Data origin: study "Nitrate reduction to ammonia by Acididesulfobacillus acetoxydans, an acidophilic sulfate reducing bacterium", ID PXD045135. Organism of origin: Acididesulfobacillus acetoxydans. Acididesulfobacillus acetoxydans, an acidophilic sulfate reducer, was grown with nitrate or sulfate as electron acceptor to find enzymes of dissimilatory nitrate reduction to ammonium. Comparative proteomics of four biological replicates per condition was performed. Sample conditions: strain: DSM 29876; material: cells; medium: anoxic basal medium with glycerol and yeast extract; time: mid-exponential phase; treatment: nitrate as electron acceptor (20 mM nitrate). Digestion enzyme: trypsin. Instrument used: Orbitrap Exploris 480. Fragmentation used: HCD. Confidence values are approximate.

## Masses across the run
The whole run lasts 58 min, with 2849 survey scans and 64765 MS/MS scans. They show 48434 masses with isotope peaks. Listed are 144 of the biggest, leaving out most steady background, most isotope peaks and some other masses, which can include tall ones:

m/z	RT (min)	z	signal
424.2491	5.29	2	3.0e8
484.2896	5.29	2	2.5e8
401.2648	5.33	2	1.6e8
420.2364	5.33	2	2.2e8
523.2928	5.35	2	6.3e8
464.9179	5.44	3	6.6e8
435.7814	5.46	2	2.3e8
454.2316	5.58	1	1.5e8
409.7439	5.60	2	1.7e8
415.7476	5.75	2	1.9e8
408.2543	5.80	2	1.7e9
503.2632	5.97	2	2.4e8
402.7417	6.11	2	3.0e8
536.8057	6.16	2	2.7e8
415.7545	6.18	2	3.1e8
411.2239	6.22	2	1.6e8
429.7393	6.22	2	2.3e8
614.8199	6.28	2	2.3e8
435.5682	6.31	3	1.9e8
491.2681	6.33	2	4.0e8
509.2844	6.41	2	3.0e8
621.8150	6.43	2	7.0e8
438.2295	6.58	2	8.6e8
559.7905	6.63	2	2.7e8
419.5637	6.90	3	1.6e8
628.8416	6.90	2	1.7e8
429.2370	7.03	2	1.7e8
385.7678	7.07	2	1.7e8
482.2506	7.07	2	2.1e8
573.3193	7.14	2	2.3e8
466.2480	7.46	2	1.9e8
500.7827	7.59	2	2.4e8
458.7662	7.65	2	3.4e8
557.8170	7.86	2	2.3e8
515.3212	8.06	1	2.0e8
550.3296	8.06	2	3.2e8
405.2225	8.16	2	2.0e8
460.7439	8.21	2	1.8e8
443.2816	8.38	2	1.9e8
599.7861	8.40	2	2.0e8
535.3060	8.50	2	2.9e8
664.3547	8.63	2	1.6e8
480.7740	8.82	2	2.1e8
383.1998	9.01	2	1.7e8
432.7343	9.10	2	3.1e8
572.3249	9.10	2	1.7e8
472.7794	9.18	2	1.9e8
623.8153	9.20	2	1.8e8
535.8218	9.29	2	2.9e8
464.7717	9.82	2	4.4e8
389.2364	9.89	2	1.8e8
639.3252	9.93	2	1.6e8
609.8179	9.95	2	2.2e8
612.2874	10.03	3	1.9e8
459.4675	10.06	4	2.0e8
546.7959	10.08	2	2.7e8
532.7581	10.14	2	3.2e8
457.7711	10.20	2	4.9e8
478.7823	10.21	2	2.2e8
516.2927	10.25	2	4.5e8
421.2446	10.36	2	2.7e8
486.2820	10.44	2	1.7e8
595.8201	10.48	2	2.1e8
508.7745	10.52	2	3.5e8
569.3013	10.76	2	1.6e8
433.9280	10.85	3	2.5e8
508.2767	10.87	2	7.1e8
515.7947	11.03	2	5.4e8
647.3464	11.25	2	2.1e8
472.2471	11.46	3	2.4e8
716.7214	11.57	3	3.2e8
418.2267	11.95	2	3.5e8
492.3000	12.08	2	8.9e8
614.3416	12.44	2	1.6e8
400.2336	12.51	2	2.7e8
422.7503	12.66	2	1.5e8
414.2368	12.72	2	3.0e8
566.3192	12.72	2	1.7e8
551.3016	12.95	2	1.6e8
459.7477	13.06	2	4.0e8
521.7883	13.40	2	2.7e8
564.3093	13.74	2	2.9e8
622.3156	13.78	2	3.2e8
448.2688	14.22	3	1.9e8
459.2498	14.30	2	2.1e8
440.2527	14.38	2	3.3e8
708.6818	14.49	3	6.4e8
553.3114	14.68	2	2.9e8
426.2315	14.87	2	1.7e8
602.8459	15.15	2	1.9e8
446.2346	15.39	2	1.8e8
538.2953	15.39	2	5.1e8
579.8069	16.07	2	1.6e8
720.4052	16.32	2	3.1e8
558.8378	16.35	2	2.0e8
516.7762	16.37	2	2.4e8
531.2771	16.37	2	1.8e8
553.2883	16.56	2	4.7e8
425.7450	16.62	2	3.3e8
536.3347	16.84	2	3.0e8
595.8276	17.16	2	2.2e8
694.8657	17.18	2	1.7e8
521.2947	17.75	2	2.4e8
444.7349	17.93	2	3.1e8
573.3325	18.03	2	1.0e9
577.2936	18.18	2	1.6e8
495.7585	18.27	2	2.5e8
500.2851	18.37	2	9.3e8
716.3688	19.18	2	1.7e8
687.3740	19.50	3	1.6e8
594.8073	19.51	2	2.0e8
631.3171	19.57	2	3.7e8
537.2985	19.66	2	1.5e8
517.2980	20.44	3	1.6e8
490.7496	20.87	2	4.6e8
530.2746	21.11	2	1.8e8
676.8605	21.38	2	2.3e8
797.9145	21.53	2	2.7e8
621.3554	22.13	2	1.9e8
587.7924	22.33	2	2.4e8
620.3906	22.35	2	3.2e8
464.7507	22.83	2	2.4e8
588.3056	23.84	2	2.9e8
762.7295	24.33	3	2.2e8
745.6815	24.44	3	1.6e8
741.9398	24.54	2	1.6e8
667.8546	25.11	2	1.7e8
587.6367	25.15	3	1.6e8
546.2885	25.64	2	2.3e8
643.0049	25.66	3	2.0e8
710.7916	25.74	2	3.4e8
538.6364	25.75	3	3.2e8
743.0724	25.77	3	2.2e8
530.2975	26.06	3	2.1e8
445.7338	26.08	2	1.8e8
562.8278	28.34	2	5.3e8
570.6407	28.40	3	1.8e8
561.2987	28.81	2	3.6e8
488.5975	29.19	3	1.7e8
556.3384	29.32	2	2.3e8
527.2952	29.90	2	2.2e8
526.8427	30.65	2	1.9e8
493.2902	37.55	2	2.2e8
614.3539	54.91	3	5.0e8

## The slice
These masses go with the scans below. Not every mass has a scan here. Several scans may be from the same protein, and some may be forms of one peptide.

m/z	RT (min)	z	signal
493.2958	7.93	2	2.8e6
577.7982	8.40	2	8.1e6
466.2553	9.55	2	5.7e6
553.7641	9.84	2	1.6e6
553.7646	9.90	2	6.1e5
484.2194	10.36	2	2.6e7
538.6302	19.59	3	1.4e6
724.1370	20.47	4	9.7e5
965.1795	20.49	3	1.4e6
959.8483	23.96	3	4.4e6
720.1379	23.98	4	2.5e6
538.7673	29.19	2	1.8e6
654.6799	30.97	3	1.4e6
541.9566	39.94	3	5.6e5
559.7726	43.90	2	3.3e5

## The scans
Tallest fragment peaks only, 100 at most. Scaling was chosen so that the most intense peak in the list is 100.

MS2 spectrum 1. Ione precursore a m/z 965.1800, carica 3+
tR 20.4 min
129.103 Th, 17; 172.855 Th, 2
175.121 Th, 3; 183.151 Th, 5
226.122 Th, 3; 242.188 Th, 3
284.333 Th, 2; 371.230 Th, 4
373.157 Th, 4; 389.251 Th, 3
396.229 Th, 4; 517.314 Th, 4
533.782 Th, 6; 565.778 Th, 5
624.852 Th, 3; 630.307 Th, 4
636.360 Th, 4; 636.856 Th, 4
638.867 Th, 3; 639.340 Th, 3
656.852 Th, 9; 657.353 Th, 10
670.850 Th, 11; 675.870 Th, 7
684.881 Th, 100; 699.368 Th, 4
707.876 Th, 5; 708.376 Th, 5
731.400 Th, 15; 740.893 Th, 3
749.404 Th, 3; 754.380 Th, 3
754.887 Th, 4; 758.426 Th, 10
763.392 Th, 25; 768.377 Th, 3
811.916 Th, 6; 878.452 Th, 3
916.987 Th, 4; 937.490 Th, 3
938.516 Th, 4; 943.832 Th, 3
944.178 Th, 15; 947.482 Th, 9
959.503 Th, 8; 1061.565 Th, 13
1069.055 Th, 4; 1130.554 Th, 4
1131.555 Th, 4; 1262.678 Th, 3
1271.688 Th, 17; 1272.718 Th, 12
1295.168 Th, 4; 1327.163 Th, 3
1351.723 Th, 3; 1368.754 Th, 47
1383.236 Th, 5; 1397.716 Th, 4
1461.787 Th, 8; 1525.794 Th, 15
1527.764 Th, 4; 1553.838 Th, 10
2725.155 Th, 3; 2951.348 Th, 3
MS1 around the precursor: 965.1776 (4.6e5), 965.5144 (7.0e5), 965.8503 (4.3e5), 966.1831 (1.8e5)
Peptide: KLEGSDKPQM(ox)PIGQPPLTSDQIQTIR (confidence 99%)
Protein: Cytochrome b6 (DEACI_0719, A0A8S0X3G3)
Peak labels:
y1 175.121
y3 389.251
y4 517.314
y9 1061.565
y11 1271.688
y11 2+ 636.360
y12 1368.754
y12 2+ 684.881
y14 1553.838
y25 2+ 1383.236
b2 242.188
b3 371.230
b6 630.307
b10 1130.554
b10 2+ 565.778
b12 2+ 670.850
b13 1397.716
b13 2+ 699.368
b14 1525.794
b14 2+ 763.392
b15 2+ 811.916
b17 2+ 916.987
y12-NH3 1351.723
y12-H2O 2+ 675.870
y17-NH3 2+ 947.482
b14-H2O 2+ 754.380
b14-NH3 2+ 754.887
b24-NH3 2+ 1295.168
precursor-NH3 3+ 959.503
int(PQ) 226.122
int(PQM(ox)) 373.157
int(PIGQ) 396.229
y11 2+ isotope 636.856
b10 isotope 1131.555

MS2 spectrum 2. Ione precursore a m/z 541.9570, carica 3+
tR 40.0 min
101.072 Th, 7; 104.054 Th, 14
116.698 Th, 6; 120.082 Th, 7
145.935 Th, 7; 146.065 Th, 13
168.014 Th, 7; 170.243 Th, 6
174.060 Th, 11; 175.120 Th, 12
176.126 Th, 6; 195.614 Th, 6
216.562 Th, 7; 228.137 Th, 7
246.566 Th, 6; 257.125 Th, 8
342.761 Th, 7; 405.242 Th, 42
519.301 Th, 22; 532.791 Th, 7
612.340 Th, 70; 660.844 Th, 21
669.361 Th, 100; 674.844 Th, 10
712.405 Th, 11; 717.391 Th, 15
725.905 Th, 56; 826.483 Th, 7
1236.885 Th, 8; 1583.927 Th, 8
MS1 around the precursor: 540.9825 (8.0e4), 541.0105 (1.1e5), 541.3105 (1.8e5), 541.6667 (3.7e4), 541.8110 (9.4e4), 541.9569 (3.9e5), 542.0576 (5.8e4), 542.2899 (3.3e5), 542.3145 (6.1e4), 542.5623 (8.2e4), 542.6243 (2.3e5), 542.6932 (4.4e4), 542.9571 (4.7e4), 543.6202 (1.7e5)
Peptide: (ac)-MINWLDERLHVR (confidence 99%)
Protein: Cytochrome b6 (DEACI_0719, A0A8S0X3G3)
Peak labels:
y1 175.120
y6 2+ 405.242
y8 2+ 519.301
y9 2+ 612.340
y10 2+ 669.361
y11 2+ 725.905
b1 174.060
y10-NH3 2+ 660.844
y11-NH3 2+ 717.391
a1 146.065
int(IN) 228.137
imm(M) 104.054

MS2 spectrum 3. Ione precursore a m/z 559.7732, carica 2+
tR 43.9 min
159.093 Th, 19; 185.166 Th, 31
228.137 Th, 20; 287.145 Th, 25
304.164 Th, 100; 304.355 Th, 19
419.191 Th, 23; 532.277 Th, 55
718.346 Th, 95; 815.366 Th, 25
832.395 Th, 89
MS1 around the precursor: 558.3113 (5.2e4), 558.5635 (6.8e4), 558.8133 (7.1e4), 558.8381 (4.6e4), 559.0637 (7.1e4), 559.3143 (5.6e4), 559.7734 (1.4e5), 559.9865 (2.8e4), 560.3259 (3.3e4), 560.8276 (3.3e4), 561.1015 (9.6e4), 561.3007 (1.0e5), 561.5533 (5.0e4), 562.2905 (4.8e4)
Peptide: (ac)-MINWLDER (confidence 99%)
Protein: Cytochrome b6 (DEACI_0719, A0A8S0X3G3)
Peak labels:
y2 304.164
y3 419.191
y4 532.277
y5 718.346
y6 832.395
b2 287.145
int(IN) 228.137
imm(W) 159.093

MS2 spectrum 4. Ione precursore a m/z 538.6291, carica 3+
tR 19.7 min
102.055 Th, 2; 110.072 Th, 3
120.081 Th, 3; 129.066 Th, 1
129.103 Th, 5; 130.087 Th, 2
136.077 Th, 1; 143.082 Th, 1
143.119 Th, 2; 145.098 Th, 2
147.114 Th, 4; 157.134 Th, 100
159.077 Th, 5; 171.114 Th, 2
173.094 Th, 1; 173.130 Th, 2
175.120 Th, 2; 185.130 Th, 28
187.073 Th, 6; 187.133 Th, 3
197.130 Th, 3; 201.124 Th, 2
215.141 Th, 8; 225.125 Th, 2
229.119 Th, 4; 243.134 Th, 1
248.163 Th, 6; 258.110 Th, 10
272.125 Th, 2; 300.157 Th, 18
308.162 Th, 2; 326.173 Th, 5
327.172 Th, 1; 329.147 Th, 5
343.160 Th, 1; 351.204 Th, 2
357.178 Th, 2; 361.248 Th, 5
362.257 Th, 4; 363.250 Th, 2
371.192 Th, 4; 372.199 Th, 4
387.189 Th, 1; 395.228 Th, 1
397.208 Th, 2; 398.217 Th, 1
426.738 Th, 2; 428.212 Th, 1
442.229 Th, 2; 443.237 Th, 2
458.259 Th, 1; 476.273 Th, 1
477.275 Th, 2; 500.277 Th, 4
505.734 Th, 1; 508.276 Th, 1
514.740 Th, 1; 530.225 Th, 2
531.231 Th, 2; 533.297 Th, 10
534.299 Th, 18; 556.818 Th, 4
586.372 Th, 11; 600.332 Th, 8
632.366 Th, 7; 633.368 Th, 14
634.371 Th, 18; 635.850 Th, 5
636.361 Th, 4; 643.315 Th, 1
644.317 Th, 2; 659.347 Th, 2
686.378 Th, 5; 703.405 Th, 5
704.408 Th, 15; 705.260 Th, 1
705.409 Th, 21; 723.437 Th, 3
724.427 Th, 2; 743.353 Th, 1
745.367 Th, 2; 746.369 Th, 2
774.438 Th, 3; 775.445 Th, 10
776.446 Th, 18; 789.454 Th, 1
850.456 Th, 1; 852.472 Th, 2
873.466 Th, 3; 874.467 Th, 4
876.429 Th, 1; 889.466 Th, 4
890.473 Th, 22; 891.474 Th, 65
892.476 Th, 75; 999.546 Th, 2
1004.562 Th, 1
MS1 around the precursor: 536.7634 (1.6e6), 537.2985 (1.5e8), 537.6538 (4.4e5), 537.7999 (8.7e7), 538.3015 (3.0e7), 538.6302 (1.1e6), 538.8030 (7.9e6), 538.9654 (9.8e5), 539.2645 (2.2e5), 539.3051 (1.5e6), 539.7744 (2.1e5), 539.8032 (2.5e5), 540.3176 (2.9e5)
Peptide: ELTASLFEHPVSKR (confidence 90%)
Protein: Cytochrome b6 (DEACI_0719, A0A8S0X3G3)
Peak labels:
y1 175.120
y5 586.372
y6 723.437
y7 852.472
y7 2+ 426.738
y8 999.546
y8 2+ 500.277
y9 2+ 556.818
y10 2+ 600.332
y11 2+ 635.850
y12 2+ 686.378
b2 243.134
y6-H2O 705.409
b2-H2O 225.125
b3-H2O 326.173
b4-H2O 397.208
a1 102.055
a2 215.141
imm(H) 110.072
imm(F) 120.081
Probably co-isolated: AIDAAVGDLTK, charge 2, m/z 537.30; its peaks: y1 147.114, b2 185.130, y2 248.163, b3 300.157, y3 361.248, b4 371.192, b5 442.229, y4 476.273, y5 533.297, y6 632.366, y7 703.405, y8 774.438, y9 889.466

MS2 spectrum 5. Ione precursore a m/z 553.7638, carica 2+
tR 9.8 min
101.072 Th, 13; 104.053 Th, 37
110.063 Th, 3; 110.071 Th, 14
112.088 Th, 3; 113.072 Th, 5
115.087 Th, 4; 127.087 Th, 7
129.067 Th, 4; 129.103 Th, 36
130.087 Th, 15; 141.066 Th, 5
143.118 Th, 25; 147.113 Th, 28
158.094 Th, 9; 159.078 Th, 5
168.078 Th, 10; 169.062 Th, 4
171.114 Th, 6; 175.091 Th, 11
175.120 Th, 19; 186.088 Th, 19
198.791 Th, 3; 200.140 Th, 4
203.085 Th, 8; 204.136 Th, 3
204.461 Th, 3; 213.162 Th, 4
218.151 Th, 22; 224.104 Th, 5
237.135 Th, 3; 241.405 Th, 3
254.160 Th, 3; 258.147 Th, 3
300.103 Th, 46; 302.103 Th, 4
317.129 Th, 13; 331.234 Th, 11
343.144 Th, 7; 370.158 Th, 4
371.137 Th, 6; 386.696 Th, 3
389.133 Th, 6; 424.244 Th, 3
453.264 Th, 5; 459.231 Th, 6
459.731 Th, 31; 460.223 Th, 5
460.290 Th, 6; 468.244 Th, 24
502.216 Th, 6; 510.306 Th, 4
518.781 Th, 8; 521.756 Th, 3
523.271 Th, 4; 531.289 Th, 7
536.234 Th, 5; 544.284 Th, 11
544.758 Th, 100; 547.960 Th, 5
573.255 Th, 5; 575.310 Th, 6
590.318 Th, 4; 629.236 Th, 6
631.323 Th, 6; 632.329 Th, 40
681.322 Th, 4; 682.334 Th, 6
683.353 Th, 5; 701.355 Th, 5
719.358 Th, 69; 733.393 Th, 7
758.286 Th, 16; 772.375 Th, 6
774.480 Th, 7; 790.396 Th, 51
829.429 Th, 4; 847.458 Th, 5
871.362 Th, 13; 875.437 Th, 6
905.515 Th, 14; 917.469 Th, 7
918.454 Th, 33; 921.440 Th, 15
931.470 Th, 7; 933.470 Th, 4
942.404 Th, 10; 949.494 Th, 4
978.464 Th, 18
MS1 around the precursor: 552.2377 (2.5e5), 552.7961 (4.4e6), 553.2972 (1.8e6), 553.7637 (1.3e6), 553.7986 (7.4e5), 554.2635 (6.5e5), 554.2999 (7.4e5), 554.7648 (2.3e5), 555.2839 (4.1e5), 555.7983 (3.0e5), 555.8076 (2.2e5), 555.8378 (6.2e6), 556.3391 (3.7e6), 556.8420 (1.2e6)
Peptide: QGMASGDELAK (confidence 99%)
Protein: Cytochrome b6 (DEACI_0719, A0A8S0X3G3)
Peak labels:
y1 147.113
y2 218.151
y3 331.234
y5 575.310
y6 632.329
y7 719.358
y8 790.396
y9 921.440
y10 978.464
b2 186.088
b3 317.129
y1-H2O 129.103
y1-NH3 130.087
y2-H2O 200.140
y7-H2O 701.355
y8-H2O 2+ 386.696
b2-H2O 168.078
b2-NH3 169.062
b3-NH3 300.103
b4-H2O 370.158
b4-NH3 371.137
b7-H2O 629.236
b8-H2O 758.286
b9-H2O 871.362
b10-H2O 942.404
a1 101.072
a2 158.094
precursor-H2O 2+ 544.758
int(AS-H2O) 141.066
int(AS) 159.078
int(MA-CO) 175.091
int(MA) 203.085
int(GDE) 302.103
int(SGDE) 389.133
imm(M) 104.053

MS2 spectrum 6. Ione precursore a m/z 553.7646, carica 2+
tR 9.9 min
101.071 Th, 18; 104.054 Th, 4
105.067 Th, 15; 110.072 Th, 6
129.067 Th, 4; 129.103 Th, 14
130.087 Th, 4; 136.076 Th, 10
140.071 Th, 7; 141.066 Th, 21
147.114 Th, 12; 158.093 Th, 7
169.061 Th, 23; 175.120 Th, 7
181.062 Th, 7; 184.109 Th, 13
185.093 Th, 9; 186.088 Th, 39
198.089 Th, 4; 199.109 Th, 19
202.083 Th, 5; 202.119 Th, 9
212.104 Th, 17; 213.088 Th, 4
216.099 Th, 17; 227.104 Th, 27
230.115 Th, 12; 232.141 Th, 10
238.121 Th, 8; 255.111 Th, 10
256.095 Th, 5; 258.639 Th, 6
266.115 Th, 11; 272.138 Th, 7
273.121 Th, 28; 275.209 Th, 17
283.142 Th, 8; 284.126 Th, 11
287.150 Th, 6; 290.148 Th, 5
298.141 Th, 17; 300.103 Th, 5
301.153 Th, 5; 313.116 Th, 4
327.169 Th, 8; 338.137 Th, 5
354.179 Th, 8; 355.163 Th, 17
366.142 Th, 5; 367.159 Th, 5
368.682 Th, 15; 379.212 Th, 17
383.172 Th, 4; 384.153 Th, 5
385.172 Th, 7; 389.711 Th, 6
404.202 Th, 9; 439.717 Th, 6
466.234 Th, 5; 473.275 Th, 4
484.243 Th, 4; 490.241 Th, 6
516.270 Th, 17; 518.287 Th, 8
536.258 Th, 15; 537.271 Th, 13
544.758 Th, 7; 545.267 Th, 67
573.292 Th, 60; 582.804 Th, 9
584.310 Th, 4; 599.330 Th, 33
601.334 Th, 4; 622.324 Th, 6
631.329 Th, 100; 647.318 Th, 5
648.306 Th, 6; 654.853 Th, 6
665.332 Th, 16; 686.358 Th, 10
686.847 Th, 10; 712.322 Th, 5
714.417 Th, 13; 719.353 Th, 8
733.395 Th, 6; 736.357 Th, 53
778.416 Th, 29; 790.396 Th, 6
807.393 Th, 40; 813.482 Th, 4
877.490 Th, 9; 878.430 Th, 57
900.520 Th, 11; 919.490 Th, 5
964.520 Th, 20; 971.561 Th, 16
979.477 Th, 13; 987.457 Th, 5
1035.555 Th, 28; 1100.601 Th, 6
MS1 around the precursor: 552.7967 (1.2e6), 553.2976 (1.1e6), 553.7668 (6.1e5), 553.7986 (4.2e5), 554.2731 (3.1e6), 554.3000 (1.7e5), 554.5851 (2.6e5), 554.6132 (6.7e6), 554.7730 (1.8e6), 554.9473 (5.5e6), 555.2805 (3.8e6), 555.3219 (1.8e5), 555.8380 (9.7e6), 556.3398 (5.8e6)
The same precursor as scan 5 and at about the same time. Shared peaks include scan 5's b2, y1, y7 and y8.
Peptide: QGMASGDELAK (confidence 90%)
Protein: Cytochrome b6 (DEACI_0719, A0A8S0X3G3)
Peak labels:
y1 147.114
y7 719.353
y8 790.396
b2 186.088
y1-H2O 129.103
y1-NH3 130.087
b2-NH3 169.061
b3-NH3 300.103
a1 101.071
a2 158.093
precursor-H2O 2+ 544.758
imm(M) 104.054

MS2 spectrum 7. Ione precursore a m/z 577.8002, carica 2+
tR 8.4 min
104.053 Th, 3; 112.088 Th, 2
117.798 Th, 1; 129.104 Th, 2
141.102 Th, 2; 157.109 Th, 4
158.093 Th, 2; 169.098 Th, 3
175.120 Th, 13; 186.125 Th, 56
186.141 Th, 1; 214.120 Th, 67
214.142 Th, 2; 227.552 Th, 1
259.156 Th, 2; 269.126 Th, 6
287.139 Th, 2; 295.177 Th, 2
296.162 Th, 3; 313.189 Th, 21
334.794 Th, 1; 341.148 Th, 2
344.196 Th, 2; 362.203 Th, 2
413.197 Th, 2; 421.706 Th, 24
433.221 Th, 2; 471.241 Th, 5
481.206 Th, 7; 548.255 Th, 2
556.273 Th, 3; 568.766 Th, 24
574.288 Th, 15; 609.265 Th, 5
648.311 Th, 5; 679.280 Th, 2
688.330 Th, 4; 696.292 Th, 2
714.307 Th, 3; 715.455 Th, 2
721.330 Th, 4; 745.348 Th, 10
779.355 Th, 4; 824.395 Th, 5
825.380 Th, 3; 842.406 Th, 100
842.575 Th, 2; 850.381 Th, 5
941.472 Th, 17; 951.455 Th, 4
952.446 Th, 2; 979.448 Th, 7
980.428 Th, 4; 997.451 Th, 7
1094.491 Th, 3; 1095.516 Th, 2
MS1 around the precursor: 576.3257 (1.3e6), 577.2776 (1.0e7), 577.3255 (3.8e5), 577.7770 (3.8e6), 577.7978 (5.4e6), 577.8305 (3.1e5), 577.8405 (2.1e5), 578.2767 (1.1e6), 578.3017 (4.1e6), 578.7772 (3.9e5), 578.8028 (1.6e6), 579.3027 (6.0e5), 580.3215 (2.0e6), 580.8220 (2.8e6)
Peptide: NVVPGNPDQSK (confidence 99%)
Protein: Cytochrome b6 (DEACI_0719, A0A8S0X3G3)
Peak labels:
y3 362.203
y5 574.288
y6 688.330
y7 745.348
y8 842.406
y8 2+ 421.706
y9 941.472
y9 2+ 471.241
b2 214.120
b3 313.189
y1-H2O 129.104
y3-H2O 344.196
y5-H2O 556.273
y8-H2O 824.395
y8-NH3 825.380
y8-NH3 2+ 413.197
b3-H2O 295.177
b3-NH3 296.162
a2 186.125
int(PGN) 269.126
int(PDQ) 341.148
int(PGNPD) 481.206
int(PGNPDQ) 609.265
Probably co-isolated: RFESQMAER, charge 2, m/z 577.28; its peaks: y1 175.120, b3 433.221, b5 648.311, y6 721.330, b6 779.355, y7 850.381, y8 997.451

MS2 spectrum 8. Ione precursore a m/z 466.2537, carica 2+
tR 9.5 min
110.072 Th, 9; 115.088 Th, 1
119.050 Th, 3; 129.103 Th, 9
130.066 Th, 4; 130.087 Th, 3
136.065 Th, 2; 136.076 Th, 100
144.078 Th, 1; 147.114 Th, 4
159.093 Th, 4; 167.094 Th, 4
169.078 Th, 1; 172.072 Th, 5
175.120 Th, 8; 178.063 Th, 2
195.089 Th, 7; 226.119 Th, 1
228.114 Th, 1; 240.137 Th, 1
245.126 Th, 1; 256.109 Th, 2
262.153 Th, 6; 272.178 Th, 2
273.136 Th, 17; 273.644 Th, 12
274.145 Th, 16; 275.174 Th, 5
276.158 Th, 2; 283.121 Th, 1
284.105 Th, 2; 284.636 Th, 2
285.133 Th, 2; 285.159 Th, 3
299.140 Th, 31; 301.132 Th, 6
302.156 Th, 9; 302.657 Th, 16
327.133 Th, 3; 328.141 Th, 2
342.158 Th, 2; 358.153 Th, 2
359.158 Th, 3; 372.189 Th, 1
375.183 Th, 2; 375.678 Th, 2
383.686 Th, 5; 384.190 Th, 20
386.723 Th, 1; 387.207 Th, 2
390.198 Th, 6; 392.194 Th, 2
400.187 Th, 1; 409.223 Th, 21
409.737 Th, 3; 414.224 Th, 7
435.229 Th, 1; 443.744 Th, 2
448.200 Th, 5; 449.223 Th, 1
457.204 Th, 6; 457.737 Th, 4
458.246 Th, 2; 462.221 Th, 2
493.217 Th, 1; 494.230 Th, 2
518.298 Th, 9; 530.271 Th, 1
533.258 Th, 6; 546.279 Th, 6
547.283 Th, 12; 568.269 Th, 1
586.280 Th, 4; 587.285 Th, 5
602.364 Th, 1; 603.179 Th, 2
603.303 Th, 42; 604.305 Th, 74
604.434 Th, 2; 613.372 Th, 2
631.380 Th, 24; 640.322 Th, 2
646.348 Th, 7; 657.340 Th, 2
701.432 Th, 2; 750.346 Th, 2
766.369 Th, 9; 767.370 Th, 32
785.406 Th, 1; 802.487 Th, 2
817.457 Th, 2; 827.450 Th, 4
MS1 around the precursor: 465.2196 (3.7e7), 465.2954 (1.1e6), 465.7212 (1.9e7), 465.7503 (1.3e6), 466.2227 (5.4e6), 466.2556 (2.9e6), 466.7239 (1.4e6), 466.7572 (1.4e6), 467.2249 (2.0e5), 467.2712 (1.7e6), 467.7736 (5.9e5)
Peptide: NWIKDGAK (confidence 99%)
Protein: Cytochrome b6 (DEACI_0719, A0A8S0X3G3)
Peak labels:
y1 147.114
y3 275.174
y4 390.198
y5 518.298
y6 631.380
y7 817.457
b2 301.132
b5 657.340
b7 785.406
y1-H2O 129.103
y1-NH3 130.087
y4-H2O 372.189
y6-H2O 613.372
b2-H2O 283.121
b2-NH3 284.105
b5-NH3 640.322
a2 273.136
imm(W) 159.093
Probably co-isolated: YYGHFSR, charge 2, m/z 465.22; its peaks: y1 175.120, y2 262.153, y3 409.223, y4 546.279, y5 603.303, y6 766.369

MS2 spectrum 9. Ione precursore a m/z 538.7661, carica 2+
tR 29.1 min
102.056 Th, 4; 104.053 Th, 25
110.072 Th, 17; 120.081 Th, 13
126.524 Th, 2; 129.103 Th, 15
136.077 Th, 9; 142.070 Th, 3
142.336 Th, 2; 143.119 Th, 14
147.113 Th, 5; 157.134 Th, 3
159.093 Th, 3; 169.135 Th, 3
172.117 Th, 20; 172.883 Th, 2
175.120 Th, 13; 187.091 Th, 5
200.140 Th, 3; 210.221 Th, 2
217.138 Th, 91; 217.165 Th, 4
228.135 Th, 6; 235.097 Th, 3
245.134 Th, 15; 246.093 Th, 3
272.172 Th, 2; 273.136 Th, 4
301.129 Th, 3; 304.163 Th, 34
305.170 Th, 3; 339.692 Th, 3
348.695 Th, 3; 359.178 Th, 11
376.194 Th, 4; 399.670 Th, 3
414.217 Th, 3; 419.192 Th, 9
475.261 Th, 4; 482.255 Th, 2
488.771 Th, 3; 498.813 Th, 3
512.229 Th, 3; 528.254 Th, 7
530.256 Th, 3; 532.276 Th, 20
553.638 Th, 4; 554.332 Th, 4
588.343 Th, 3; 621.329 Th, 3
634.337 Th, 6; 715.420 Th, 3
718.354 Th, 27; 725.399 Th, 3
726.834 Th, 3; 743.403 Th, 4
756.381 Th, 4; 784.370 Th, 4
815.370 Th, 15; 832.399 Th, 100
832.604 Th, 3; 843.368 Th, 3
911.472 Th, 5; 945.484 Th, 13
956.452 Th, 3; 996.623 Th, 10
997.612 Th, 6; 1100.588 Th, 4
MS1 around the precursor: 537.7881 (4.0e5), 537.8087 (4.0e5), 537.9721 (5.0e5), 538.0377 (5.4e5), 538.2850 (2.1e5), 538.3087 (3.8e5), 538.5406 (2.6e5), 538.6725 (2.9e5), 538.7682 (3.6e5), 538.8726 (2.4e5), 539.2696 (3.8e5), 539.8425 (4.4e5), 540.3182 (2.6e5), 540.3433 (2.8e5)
Compared with scan 3, this peptide measures about 42.01 Da lighter. Shared peaks include that scan's y2, y3, y4, y5 and y6. Shifted by that mass: that scan's b2 to 245.134.
Peptide: MINWLDER (confidence 99%)
Protein: Cytochrome b6 (DEACI_0719, A0A8S0X3G3)
Peak labels:
y1 175.120
y2 304.163
y3 419.192
y4 532.276
y5 718.354
y6 832.399
y7 945.484
b2 245.134
b3 359.178
y6-NH3 815.370
a2 217.138
precursor-NH3 2+ 530.256
int(IN-CO) 200.140
int(IN) 228.135
int(NW-CO) 273.136
int(NW) 301.129
int(INW) 414.217
imm(E) 102.056
imm(M) 104.053
imm(W) 159.093

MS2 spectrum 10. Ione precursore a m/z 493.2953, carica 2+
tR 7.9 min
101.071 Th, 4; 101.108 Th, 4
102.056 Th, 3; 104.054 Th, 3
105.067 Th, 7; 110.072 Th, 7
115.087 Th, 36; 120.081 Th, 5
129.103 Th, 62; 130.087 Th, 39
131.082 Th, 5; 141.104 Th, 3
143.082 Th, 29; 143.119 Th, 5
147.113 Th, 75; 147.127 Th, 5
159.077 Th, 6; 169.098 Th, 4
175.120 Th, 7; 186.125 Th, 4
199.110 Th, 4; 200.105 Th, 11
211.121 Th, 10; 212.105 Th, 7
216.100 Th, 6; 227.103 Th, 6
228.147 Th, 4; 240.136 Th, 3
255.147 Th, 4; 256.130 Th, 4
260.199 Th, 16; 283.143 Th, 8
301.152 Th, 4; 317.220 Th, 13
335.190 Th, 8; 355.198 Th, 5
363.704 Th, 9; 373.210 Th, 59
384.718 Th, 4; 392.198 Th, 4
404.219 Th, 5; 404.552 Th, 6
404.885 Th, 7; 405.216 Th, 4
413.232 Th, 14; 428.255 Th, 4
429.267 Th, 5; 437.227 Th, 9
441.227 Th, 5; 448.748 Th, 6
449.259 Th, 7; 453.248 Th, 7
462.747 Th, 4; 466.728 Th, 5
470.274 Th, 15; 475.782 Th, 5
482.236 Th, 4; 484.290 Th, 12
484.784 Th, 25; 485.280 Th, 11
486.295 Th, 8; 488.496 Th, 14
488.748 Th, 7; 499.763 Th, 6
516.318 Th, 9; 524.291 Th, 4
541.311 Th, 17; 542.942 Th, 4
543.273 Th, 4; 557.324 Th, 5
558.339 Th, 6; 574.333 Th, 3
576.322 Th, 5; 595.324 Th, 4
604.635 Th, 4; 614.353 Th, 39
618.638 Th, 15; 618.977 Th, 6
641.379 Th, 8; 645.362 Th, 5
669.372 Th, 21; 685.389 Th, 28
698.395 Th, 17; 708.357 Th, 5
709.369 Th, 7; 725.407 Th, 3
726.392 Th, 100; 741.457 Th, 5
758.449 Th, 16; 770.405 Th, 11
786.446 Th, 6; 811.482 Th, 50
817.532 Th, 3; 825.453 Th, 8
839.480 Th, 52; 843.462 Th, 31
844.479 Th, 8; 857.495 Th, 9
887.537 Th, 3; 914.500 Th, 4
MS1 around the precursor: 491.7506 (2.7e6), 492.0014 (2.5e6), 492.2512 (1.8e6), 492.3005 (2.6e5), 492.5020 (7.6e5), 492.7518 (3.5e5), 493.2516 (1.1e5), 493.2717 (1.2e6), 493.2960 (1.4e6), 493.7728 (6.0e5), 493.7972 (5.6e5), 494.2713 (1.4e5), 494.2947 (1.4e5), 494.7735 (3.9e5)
Peptide: ARLEAQGLK (confidence 99%)
Protein: Aspartate racemase (DEACI_3360, A0A8S0X0N5)
Peak labels:
y1 147.113
y2 260.199
y3 317.220
y5 516.318
y6 645.362
y7 758.449
b2 228.147
b4 470.274
b5 541.311
b6 669.372
b6 2+ 335.190
b7 726.392
b7 2+ 363.704
b8 839.480
y1-H2O 129.103
y1-NH3 130.087
y4-NH3 428.255
y8-NH3 2+ 449.259
b2-NH3 211.121
b4-NH3 453.248
b5-NH3 524.291
b7-NH3 709.369
a6 641.379
a7 698.395
a8 811.482
precursor-H2O 2+ 484.290
precursor-NH3 2+ 484.784
imm(Q) 101.071
imm(K) 101.108
imm(E) 102.056

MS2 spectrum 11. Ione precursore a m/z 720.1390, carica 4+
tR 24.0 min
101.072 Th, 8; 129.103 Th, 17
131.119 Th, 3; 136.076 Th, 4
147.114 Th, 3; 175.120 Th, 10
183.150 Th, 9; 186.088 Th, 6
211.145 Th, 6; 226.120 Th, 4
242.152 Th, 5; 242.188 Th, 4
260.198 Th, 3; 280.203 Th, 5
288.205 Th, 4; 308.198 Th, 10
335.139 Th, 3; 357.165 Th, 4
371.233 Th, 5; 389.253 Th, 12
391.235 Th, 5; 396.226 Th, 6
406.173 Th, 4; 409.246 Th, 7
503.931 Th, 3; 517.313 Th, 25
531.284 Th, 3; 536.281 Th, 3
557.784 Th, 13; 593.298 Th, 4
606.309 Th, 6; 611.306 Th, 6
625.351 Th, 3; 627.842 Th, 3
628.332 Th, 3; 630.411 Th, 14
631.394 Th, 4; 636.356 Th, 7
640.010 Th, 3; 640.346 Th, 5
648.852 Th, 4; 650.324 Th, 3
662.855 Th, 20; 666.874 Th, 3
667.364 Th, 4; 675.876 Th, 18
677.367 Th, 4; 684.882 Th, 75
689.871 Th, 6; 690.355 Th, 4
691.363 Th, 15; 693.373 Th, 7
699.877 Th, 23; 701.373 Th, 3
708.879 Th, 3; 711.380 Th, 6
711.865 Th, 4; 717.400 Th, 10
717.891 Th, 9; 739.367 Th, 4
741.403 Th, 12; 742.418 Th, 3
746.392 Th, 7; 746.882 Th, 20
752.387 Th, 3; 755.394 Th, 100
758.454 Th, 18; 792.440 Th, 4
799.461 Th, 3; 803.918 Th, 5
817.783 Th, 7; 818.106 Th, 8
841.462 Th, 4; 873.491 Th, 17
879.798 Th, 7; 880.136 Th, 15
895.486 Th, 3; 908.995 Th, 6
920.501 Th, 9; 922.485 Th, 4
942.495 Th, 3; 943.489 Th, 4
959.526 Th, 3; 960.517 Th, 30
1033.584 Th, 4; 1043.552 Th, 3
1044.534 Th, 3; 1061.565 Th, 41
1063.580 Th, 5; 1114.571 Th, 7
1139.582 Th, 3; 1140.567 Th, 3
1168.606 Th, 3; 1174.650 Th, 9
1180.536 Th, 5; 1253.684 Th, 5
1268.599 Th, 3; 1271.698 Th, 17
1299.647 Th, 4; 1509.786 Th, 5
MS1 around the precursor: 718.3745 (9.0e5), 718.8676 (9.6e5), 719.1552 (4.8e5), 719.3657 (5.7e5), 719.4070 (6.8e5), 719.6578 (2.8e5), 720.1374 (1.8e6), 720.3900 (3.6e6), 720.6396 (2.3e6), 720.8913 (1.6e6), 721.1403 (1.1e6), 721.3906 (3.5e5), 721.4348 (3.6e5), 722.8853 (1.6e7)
Against scan 1, this peptide measures about 15.99 Da lighter. The peaks in common include scan 1's b3, y1, y3, y4, y9, y11, y11 2+ and y12 2+. Shifted by that mass, divided by the ion's charge: that scan's b10 to 1114.571, b10 2+ to 557.784, b12 2+ to 662.855, b13 2+ to 691.363, b14 to 1509.786.
Peptide: KLEGSDKPQMPIGQPPLTSDQIQTIR (confidence 99%)
Protein: Cytochrome b6 (DEACI_0719, A0A8S0X3G3)
Peak labels:
y1 175.120
y2 288.205
y3 389.253
y4 517.313
y6 758.454
y7 873.491
y8 960.517
y9 1061.565
y9 2+ 531.284
y10 1174.650
y11 1271.698
y11 2+ 636.356
y12 2+ 684.882
b2 242.188
b3 371.233
b10 1114.571
b10 2+ 557.784
b11 2+ 606.309
b12 2+ 662.855
b13 2+ 691.363
b14 1509.786
b14 2+ 755.394
b14 3+ 503.931
b15 2+ 803.918
b15 3+ 536.281
b17 2+ 908.995
b18 2+ 959.526
b18 3+ 640.010
y8-H2O 942.495
y8-NH3 943.489
y9-H2O 1043.552
y9-NH3 1044.534
y11-H2O 1253.684
y11-NH3 2+ 627.842
y12-H2O 2+ 675.876
b14-H2O 2+ 746.392
b14-NH3 2+ 746.882
int(PI-CO) 183.150
int(GQ) 186.088
int(PI) 211.145
int(PQ) 226.120
int(QI) 242.152
int(PPL) 308.198
int(PIGQ) 396.226
int(PPLT) 409.246
int(PPLTSD) 611.306
imm(Q) 101.072
b18 3+ isotope 640.346

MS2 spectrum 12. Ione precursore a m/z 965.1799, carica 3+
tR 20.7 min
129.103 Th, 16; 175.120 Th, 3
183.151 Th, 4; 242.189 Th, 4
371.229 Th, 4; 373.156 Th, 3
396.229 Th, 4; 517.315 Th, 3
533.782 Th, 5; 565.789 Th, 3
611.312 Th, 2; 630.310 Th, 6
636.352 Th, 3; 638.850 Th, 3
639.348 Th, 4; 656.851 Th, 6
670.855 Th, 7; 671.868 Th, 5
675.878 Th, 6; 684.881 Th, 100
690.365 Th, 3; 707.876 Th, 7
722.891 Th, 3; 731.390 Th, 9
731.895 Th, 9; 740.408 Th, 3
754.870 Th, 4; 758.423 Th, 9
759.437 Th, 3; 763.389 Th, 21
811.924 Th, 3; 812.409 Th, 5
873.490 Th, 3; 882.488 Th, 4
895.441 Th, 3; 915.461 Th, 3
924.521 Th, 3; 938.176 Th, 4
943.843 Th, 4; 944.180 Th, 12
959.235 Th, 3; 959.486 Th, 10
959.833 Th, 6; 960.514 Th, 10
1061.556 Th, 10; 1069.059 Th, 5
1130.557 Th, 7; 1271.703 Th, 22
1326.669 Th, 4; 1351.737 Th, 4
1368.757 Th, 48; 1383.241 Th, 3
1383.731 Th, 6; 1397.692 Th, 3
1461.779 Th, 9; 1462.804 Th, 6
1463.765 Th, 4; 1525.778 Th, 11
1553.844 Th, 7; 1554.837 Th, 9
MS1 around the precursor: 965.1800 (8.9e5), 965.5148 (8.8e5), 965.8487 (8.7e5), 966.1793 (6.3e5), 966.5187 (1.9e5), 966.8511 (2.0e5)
Same precursor as scan 1 and at about the same time. Shared peaks include scan 1's y4, y9, y11, y11 2+, y12, y12 2+, y14 and y25 2+.
Peptide: KLEGSDKPQM(ox)PIGQPPLTSDQIQTIR (confidence 99%)
Protein: Cytochrome b6 (DEACI_0719, A0A8S0X3G3)
Peak labels:
y1 175.120
y4 517.315
y7 873.490
y8 960.514
y9 1061.556
y11 1271.703
y11 2+ 636.352
y12 1368.757
y12 2+ 684.881
y14 1553.844
y16 2+ 882.488
y24 2+ 1326.669
y25 2+ 1383.241
b2 242.189
b3 371.229
b6 630.310
b7 758.423
b10 1130.557
b10 2+ 565.789
b12 2+ 670.855
b13 1397.692
b14 1525.778
b14 2+ 763.389
b15 2+ 811.924
y12-NH3 1351.737
y12-H2O 2+ 675.878
b7-H2O 740.408
b13-H2O 2+ 690.365
b14-CH4SO 1461.779
b14-NH3 2+ 754.870
precursor-CH4SO 3+ 943.843
precursor-NH3 3+ 959.486
int(PQM(ox)) 373.156
int(PIGQ) 396.229
y14 isotope 1554.837

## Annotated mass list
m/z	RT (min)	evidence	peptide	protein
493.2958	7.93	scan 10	ARLEAQGLK	Aspartate racemase (A0A8S0X0N5)
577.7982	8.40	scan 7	NVVPGNPDQSK	Cytochrome b6 (A0A8S0X3G3)
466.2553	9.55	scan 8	NWIKDGAK	Cytochrome b6 (A0A8S0X3G3)
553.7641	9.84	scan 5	QGMASGDELAK	Cytochrome b6 (A0A8S0X3G3)
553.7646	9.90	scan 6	QGMASGDELAK	Cytochrome b6 (A0A8S0X3G3)
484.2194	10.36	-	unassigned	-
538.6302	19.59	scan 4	ELTASLFEHPVSKR	Cytochrome b6 (A0A8S0X3G3)
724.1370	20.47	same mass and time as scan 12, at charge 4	KLEGSDKPQM(ox)PIGQPPLTSDQIQTIR	Cytochrome b6 (A0A8S0X3G3)
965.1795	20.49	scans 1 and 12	KLEGSDKPQM(ox)PIGQPPLTSDQIQTIR	Cytochrome b6 (A0A8S0X3G3)
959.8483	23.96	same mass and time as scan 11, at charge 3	KLEGSDKPQMPIGQPPLTSDQIQTIR	Cytochrome b6 (A0A8S0X3G3)
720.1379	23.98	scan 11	KLEGSDKPQMPIGQPPLTSDQIQTIR	Cytochrome b6 (A0A8S0X3G3)
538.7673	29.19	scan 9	MINWLDER	Cytochrome b6 (A0A8S0X3G3)
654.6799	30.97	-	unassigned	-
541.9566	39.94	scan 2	(ac)-MINWLDERLHVR	Cytochrome b6 (A0A8S0X3G3)
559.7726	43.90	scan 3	(ac)-MINWLDER	Cytochrome b6 (A0A8S0X3G3)

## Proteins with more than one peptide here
- Scans 1, 2, 3, 4, 5, 6, 7, 8, 9, 11 and 12: 7 peptides of Cytochrome b6 (DEACI_0719, A0A8S0X3G3). These scans cover residues 1-26, 205-215, 401-411 and 415-448 of its 450 residues.